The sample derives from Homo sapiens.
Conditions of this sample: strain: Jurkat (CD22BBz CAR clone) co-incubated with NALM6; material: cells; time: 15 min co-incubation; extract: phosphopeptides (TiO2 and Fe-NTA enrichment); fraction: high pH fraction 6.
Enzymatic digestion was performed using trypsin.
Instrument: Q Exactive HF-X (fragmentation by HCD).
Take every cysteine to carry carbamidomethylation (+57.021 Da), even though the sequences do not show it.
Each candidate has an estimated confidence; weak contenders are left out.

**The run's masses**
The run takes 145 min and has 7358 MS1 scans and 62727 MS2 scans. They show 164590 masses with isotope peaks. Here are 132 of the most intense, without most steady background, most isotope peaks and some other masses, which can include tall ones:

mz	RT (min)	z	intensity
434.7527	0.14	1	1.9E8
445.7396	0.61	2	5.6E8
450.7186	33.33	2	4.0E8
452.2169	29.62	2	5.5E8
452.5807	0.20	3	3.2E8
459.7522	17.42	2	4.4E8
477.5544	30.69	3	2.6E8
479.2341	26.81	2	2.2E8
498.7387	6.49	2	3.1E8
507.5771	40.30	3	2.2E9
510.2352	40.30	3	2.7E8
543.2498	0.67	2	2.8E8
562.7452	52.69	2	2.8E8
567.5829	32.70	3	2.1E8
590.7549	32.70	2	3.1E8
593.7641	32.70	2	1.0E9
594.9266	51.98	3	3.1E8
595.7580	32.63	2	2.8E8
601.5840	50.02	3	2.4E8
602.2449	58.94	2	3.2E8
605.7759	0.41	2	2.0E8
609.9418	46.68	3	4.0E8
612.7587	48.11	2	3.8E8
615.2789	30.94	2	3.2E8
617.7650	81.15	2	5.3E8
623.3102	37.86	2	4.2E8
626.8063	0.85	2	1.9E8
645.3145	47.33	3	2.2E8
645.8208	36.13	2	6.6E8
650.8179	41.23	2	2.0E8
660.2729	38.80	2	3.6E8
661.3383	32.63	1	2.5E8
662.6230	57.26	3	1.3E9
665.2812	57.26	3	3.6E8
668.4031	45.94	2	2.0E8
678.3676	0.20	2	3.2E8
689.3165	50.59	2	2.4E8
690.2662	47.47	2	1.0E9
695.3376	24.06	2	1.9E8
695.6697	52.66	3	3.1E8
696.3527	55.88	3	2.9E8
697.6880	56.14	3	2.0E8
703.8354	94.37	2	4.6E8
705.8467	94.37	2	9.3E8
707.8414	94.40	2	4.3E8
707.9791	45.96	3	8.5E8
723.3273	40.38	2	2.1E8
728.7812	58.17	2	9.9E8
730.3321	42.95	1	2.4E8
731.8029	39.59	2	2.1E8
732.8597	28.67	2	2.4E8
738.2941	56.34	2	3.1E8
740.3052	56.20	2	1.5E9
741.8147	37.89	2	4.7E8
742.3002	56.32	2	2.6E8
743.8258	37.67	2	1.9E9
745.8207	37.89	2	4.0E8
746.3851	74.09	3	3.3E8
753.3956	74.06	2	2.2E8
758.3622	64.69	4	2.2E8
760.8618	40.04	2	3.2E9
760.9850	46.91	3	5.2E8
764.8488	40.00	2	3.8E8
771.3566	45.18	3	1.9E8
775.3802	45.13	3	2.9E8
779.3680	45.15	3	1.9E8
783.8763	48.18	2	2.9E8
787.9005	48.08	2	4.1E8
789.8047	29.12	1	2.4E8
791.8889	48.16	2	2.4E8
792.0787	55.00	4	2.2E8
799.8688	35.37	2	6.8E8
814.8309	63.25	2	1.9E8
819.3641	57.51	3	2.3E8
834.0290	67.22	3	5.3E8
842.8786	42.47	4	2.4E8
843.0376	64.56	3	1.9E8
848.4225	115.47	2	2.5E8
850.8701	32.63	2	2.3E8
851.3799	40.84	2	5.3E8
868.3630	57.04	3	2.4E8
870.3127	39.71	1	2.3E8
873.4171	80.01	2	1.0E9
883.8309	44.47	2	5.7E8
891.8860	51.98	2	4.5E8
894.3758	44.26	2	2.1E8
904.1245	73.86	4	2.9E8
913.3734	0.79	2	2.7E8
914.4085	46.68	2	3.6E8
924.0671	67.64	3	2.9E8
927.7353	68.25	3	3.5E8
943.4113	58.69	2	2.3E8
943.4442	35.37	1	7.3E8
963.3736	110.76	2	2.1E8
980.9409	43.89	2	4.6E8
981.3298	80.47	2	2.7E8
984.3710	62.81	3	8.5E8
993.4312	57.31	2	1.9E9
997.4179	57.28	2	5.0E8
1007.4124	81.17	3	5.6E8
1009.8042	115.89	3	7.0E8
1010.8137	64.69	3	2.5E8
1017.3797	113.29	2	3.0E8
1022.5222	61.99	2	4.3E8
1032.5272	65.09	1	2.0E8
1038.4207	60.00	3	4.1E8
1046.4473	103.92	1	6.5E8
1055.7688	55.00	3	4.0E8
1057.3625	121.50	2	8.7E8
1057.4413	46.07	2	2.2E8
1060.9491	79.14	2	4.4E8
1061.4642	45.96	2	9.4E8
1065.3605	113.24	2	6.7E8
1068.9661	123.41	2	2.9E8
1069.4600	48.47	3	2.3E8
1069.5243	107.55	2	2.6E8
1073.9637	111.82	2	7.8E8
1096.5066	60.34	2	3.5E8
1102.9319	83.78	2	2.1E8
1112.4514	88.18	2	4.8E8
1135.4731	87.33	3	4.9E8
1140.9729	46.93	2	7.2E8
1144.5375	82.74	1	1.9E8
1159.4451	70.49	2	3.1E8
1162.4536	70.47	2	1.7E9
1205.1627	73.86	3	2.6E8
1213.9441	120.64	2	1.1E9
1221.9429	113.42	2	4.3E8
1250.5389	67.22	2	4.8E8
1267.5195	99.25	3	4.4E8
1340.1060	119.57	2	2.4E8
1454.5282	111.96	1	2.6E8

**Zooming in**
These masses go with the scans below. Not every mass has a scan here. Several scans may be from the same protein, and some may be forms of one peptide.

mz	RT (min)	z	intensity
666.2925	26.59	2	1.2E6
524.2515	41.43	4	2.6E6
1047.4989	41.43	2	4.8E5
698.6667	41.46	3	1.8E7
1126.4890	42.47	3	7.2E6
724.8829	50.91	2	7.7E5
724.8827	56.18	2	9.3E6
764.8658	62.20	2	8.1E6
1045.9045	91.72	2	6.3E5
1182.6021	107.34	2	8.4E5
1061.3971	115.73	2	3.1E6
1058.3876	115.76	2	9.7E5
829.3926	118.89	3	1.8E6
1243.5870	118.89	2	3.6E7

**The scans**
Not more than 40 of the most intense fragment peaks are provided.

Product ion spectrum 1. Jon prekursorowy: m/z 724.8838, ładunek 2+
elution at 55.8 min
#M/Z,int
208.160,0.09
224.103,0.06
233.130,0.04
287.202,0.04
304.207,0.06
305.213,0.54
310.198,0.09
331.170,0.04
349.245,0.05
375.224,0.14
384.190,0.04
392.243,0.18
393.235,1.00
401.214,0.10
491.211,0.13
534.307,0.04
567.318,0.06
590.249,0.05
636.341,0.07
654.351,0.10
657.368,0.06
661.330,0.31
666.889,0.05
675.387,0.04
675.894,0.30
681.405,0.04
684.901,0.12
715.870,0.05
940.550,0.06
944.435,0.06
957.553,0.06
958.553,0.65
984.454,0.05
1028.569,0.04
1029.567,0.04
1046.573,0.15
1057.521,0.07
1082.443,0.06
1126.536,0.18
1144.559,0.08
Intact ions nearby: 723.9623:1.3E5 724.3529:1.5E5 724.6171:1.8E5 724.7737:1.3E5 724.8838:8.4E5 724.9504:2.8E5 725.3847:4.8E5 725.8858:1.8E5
Candidate: R(+6)FT(ph)PPSTALSPGK(+4)
P(correct): 99%
Close rivals: none in contention
From: Runt-related transcription factor 1 (RUNX1, Q01196)
Peak assignments:
- y2, 208.160
- y3-H2O, 287.202
- y3, 305.213
- b2, 310.198
- y4, 392.243
- b3-H3PO4, 393.235
- b3, 491.211
- int. PPSTAL, 567.318
- p-H3PO4++, 675.894
- y10-H2O, 940.550
- b8, 944.435
- y10, 958.553
- b10-H3PO4, 1046.573
- b9, 1057.521
- b10-H2O, 1126.536
- b10, 1144.559

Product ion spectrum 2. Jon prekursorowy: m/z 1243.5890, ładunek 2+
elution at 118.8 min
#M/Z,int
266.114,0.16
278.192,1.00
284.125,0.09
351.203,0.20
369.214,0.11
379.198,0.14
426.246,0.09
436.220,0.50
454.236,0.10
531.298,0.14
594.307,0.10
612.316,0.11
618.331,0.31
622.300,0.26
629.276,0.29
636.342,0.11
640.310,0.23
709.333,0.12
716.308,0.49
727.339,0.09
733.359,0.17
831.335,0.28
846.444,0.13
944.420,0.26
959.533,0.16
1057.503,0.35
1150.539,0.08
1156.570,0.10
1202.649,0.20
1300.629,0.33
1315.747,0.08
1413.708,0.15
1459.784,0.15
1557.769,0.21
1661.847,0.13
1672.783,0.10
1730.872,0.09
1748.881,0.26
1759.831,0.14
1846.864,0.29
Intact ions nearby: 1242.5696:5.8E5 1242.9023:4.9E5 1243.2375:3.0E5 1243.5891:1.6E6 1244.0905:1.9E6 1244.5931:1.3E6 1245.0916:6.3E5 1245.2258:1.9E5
Candidate: EGPLGWSSDGSLGSVLLDSPSS(ph)PR(+6)
P(correct): 95%
Close rivals: none in contention
From: LIM domain-containing protein 1 (LIMD1, Q9UGP4)
Peak assignments:
- b3-H2O, 266.114
- y2, 278.192
- b3, 284.125
- b4-H2O, 379.198
- b5-H2O, 436.220
- b5, 454.236
- y5-H3PO4, 531.298
- a6, 612.316
- y6-H3PO4, 618.331
- b6-H2O, 622.300
- y5, 629.276
- b6, 640.310
- b7-H2O, 709.333
- y6, 716.308
- b7, 727.339
- y7-H3PO4, 733.359
- y7, 831.335
- y8-H3PO4, 846.444
- y8, 944.420
- y9-H3PO4, 959.533
- y9, 1057.503
- y22++, 1150.539
- y10, 1156.570
- y12-H3PO4, 1202.649
- y12, 1300.629
- y13-H3PO4, 1315.747
- y13, 1413.708
- y15-H3PO4, 1459.784
- y15, 1557.769
- y17-H3PO4, 1661.847
- y16, 1672.783
- y18-H3PO4, 1748.881
- y17, 1759.831
- y18, 1846.864

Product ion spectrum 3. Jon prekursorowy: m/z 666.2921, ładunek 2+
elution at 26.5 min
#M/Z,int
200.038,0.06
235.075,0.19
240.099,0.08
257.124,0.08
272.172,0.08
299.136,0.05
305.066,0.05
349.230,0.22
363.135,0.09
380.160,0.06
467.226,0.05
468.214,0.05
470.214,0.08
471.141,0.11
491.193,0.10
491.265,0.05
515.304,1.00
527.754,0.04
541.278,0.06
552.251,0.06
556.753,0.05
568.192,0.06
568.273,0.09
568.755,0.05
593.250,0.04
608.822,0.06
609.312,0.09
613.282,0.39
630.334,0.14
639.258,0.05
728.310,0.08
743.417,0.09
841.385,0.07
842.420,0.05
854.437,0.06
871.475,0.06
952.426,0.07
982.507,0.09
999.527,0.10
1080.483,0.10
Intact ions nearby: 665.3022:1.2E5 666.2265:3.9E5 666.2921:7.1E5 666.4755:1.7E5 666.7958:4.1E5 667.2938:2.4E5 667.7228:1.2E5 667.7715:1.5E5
Candidate: SM(ox)QQLDPS(ph)PAR(+6)
P(correct): 99%
Close rivals: none in contention
From: Kinetochore-associated protein DSN1 homolog (DSN1, Q9H410)
Peak assignments:
- b2, 235.075
- int. QQ, 257.124
- b3-CH4SO, 299.136
- y3, 349.230
- b3, 363.135
- b4, 491.193
- y5-H3PO4, 515.304
- y5, 613.282
- y6-H3PO4, 630.334
- y6, 728.310
- y7-H3PO4, 743.417
- y7, 841.385
- y8-H3PO4, 871.475
- y8-NH3, 952.426
- y9-H3PO4, 999.527
- y9-NH3, 1080.483

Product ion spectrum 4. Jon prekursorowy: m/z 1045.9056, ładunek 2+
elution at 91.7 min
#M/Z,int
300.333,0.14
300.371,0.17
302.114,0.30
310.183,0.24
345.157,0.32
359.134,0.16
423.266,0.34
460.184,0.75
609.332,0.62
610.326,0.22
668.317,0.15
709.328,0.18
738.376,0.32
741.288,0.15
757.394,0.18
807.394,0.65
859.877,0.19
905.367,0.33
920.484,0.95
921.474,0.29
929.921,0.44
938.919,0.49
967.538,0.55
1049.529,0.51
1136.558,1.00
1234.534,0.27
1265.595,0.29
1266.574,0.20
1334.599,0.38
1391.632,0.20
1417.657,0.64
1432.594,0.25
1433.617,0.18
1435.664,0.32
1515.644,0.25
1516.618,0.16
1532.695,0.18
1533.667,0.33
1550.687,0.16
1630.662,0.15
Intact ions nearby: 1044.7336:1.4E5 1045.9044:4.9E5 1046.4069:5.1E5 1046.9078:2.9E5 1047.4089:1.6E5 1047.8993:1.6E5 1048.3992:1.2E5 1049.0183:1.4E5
Candidate: TGWDTS(ph)ESELS(ph)EGELER(+6)
P(correct): 95%
Close rivals: TGWDT(ph)SESELS(ph)EGELER(+6) [5%]
From: Pre-mRNA-processing factor 40 homolog B (PRPF40B, Q6NWY9)
Peak assignments for the leading candidate:
- int. WD, 302.114
- y2, 310.183
- b3, 345.157
- int. GWD, 359.134
- y3, 423.266
- b4, 460.184
- y5, 609.332
- y6, 738.376
- y7-H3PO4, 807.394
- y7, 905.367
- y8-H3PO4, 920.484
- y9-H3PO4, 1049.529
- y10-H3PO4, 1136.558
- y10, 1234.534
- y11-H3PO4, 1265.595
- y12-H3PO4, 1432.594

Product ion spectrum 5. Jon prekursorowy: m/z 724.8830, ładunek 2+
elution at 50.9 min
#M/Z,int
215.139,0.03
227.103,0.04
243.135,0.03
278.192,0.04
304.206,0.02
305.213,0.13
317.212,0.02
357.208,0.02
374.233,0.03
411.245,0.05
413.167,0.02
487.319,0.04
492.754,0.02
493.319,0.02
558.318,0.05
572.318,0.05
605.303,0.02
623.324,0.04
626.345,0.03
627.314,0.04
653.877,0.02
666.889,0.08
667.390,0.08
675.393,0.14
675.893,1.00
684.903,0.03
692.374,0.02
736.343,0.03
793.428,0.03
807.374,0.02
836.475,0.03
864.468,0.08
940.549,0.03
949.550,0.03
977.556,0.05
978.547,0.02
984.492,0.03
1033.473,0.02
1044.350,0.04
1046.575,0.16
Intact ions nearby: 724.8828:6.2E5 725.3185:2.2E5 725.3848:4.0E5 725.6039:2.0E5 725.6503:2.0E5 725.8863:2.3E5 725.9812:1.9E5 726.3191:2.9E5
Candidate: R(+6)FTPPSTALS(ph)PGK(+4)
P(correct): 99%
Close rivals: none in contention
From: Runt-related transcription factor 1 (RUNX1, Q01196)
Peak assignments:
- y3, 305.213
- y4-H3PO4, 374.233
- b3, 411.245
- y5-H3PO4, 487.319
- b11-H3PO4++, 572.318
- p-H3PO4++, 675.893
- b6, 692.374
- b7, 793.428
- a8, 836.475
- b8, 864.468
- y10-H3PO4, 940.549
- b9, 977.556
- b10-H3PO4, 1046.575

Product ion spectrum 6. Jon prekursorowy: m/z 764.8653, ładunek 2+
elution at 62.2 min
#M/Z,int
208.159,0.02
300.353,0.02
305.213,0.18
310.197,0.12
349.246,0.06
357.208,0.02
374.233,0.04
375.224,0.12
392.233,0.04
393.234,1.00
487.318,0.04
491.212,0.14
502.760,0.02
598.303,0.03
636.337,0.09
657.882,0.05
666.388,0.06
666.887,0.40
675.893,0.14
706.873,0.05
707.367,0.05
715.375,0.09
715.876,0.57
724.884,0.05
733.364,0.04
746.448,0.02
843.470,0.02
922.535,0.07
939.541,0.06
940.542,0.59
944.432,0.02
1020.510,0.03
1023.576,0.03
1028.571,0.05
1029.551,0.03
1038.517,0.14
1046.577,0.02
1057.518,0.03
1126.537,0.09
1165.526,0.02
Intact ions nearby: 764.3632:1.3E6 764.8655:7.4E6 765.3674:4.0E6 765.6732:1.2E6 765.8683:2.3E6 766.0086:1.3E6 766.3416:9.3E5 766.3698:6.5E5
Against scan 1, the neutral mass is about 79.96 Da heavier. The peaks in common include that scan's b2, b3, b8, b9, y2 and y3. Moved by the same mass: scan 1's y10 to 1038.517.
Candidate: R(+6)FT(ph)PPSTALS(ph)PGK(+4)
P(correct): 99%
Close rivals: none in contention
From: Runt-related transcription factor 1 (RUNX1, Q01196)
Peak assignments:
- y2, 208.159
- y3, 305.213
- b2, 310.197
- y4-H3PO4, 374.233
- b3-H3PO4, 393.234
- y5-H3PO4, 487.318
- b3, 491.212
- p-H3PO4++, 715.876
- y10-H3PO4, 940.542
- b8, 944.432
- y10-H2O, 1020.510
- y10, 1038.517
- b9, 1057.518
- b10-H3PO4, 1126.537

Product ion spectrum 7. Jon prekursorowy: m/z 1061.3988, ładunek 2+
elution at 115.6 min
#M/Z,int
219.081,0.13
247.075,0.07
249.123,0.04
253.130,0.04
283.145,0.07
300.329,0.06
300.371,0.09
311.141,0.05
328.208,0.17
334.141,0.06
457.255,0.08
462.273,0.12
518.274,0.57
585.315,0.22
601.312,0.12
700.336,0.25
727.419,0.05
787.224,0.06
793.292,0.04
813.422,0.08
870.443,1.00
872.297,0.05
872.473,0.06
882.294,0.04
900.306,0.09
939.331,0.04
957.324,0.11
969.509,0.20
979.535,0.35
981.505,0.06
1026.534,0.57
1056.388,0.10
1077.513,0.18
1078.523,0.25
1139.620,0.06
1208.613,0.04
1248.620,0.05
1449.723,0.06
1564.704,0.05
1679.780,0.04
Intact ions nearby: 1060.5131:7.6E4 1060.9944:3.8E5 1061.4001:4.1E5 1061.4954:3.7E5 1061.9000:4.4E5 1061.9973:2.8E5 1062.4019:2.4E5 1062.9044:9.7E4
Candidate: DMDDGS(ph)DS(ph)LGVGLDQEFR(+6)
P(correct): 99%
Close rivals: none in contention
From: Ubinuclein-1 (UBN1, Q9NPG3)
Peak assignments:
- a2, 219.081
- b2, 247.075
- y2, 328.208
- y3, 457.255
- y4, 585.315
- y5, 700.336
- y6, 813.422
- y7, 870.443
- y8, 969.509
- y9, 1026.534
- y10, 1139.620

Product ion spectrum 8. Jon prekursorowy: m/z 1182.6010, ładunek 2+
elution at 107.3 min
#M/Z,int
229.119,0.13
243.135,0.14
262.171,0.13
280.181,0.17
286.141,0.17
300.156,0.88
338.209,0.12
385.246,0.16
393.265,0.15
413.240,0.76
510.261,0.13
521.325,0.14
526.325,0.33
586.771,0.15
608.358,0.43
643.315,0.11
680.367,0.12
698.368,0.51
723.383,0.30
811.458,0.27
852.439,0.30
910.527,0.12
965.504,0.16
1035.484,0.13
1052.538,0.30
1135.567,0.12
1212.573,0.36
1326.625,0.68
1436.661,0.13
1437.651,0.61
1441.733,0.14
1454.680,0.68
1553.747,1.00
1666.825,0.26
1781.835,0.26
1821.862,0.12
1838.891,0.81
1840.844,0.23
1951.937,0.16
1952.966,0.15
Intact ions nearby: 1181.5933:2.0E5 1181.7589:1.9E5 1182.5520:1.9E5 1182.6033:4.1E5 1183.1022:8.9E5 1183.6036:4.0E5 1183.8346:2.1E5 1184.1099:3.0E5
Candidate: AVELLGDIVQNCSLEDSQIEK(+4)
P(correct): 99%
Close rivals: none in contention
From: Cytochrome b-c1 complex subunit 1, mitochondrial (UQCRC1, P31930)
Peak assignments:
- int. VE, 229.119
- int. EL, 243.135
- y2-H2O, 262.171
- y2, 280.181
- int. LGD, 286.141
- b3, 300.156
- a4, 385.246
- y3, 393.265
- b4, 413.240
- y4, 521.325
- b5, 526.325
- y5, 608.358
- b7-H2O, 680.367
- b7, 698.368
- y6, 723.383
- b8, 811.458
- b9, 910.527
- y8, 965.504
- y9, 1052.538
- y10, 1212.573
- y11, 1326.625
- y12-H2O, 1436.661
- y12-NH3, 1437.651
- y12, 1454.680
- y13, 1553.747
- y14, 1666.825
- y15, 1781.835
- y16-NH3, 1821.862
- y16, 1838.891

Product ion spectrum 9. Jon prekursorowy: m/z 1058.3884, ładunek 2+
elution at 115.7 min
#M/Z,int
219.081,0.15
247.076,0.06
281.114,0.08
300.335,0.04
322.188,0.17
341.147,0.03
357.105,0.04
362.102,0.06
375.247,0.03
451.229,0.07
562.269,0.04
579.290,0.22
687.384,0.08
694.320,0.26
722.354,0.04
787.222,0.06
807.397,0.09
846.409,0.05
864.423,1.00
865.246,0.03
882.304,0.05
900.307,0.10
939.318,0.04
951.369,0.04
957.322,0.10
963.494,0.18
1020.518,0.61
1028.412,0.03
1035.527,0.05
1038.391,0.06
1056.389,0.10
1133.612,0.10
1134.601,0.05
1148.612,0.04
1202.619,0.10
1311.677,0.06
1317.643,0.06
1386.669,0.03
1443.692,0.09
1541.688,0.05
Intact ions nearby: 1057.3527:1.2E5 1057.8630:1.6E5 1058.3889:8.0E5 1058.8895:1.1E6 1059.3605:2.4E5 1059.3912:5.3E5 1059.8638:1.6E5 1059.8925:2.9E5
Compared with scan 7, the neutral mass is about 6.02 Da lighter. The peaks in common include scan 7's b2. Shifted by that mass: scan 7's y2 to 322.188, y3 to 451.229, y4 to 579.290, y5 to 694.320, y6 to 807.397.
Candidate: DMDDGS(ph)DS(ph)LGVGLDQEFR
P(correct): 99%
Close rivals: none in contention
From: Ubinuclein-1 (UBN1, Q9NPG3)
Peak assignments:
- a2, 219.081
- b2, 247.076
- y2, 322.188
- b3, 362.102
- y3, 451.229
- y4-NH3, 562.269
- y4, 579.290
- y5, 694.320
- y6, 807.397
- y7-H2O, 846.409
- y7, 864.423
- y8, 963.494
- y9, 1020.518
- y11-H3PO4, 1202.619
- y12-H3PO4, 1317.643

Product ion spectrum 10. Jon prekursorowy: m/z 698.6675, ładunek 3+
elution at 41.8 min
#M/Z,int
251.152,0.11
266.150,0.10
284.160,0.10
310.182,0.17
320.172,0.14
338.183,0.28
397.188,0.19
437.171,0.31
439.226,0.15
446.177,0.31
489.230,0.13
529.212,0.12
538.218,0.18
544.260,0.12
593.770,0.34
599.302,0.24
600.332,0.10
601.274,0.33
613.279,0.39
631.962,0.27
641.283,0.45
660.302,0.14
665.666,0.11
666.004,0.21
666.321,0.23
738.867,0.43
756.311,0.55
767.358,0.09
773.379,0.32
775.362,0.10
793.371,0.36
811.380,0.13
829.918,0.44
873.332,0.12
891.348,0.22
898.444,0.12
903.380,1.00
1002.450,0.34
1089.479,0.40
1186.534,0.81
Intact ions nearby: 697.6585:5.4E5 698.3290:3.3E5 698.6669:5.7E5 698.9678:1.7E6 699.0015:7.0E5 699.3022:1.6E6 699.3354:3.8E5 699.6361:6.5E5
Candidate: SLHLS(ph)PQEQSASYQDR(+6)R(+6)
P(correct): 90%
Close rivals: none in contention
From: Kinetochore-associated protein DSN1 homolog (DSN1, Q9H410)
Peak assignments:
- a3, 310.182
- b3-H2O, 320.172
- b3, 338.183
- y15+++, 631.962
- p-H3PO4+++, 666.004
- y12++, 738.867
- y13-H3PO4++, 773.379
- y14-H3PO4++, 829.918
- y15-H3PO4++, 898.444

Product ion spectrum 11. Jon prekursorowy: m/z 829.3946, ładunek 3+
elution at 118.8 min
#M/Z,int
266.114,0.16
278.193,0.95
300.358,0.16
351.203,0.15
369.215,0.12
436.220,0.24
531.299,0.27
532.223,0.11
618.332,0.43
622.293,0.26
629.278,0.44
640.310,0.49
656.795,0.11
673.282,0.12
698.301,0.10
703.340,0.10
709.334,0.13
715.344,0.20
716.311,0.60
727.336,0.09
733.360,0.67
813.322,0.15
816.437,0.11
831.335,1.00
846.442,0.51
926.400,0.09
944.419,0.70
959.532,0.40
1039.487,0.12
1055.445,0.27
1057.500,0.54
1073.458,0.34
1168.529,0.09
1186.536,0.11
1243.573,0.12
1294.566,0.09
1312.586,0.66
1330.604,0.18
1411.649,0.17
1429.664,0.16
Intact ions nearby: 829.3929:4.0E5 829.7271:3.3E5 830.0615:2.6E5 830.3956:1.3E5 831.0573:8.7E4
Same neutral mass as scan 2, in a different charge state and at about the same time. The peaks in common include scan 2's b6, b7, y2, y5, y6, y7, y8 and y9.
Candidate: EGPLGWSSDGSLGSVLLDSPSS(ph)PR(+6)
P(correct): 85%
Close rivals: EGPLGWSSDGSLGSVLLDSPS(ph)SPR(+6) [10%]
From: LIM domain-containing protein 1 (LIMD1, Q9UGP4)
Peak assignments for the leading candidate:
- b3-H2O, 266.114
- y2, 278.193
- b5-H2O, 436.220
- y5-H3PO4, 531.299
- y4, 532.223
- y6-H3PO4, 618.332
- y5, 629.278
- b6, 640.310
- y6-H2O, 698.301
- b7-H2O, 709.334
- y6, 716.311
- b7, 727.336
- y7-H3PO4, 733.360
- y7-H2O, 813.322
- y7, 831.335
- y8-H3PO4, 846.442
- y8-H2O, 926.400
- y8, 944.419
- y9-H3PO4, 959.532
- y9-H2O, 1039.487
- b11-H2O, 1055.445
- y9, 1057.500
- b11, 1073.458
- b12-H2O, 1168.529
- b12, 1186.536
- b13, 1243.573
- b14-H2O, 1312.586
- b14, 1330.604
- b15-H2O, 1411.649
- b15, 1429.664

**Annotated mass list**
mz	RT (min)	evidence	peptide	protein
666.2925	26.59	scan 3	SM(ox)QQLDPS(ph)PAR(+6)	DSN1
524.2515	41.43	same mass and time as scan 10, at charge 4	SLHLS(ph)PQEQSASYQDR(+6)R(+6)	DSN1
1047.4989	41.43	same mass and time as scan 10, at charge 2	SLHLS(ph)PQEQSASYQDR(+6)R(+6)	DSN1
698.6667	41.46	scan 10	SLHLS(ph)PQEQSASYQDR(+6)R(+6)	DSN1
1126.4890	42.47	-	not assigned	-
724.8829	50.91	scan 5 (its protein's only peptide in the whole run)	R(+6)FTPPSTALS(ph)PGK(+4)	RUNX1 (rests on one peptide)
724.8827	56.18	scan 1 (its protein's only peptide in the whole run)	R(+6)FT(ph)PPSTALSPGK(+4)	RUNX1 (rests on one peptide)
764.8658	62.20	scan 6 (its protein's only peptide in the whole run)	R(+6)FT(ph)PPSTALS(ph)PGK(+4)	RUNX1 (rests on one peptide)
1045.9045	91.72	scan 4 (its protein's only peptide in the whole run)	TGWDTS(ph)ESELS(ph)EGELER(+6) (site uncertain)	PRPF40B (rests on one peptide)
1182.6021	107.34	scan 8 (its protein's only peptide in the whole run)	AVELLGDIVQNCSLEDSQIEK(+4)	UQCRC1 (rests on one peptide)
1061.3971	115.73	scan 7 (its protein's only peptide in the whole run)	DMDDGS(ph)DS(ph)LGVGLDQEFR(+6)	UBN1 (rests on one peptide)
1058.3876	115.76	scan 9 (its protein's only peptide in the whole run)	DMDDGS(ph)DS(ph)LGVGLDQEFR	UBN1 (rests on one peptide)
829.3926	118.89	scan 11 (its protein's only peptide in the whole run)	EGPLGWSSDGSLGSVLLDSPSS(ph)PR(+6) (site uncertain)	LIMD1 (rests on one peptide)
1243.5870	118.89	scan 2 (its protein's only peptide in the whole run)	EGPLGWSSDGSLGSVLLDSPSS(ph)PR(+6)	LIMD1 (rests on one peptide)

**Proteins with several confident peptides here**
- Scans 3 and 10: 2 peptides of Kinetochore-associated protein DSN1 homolog (DSN1, Q9H410). These scans cover residues 77-93 and 324-334 of its 356 residues.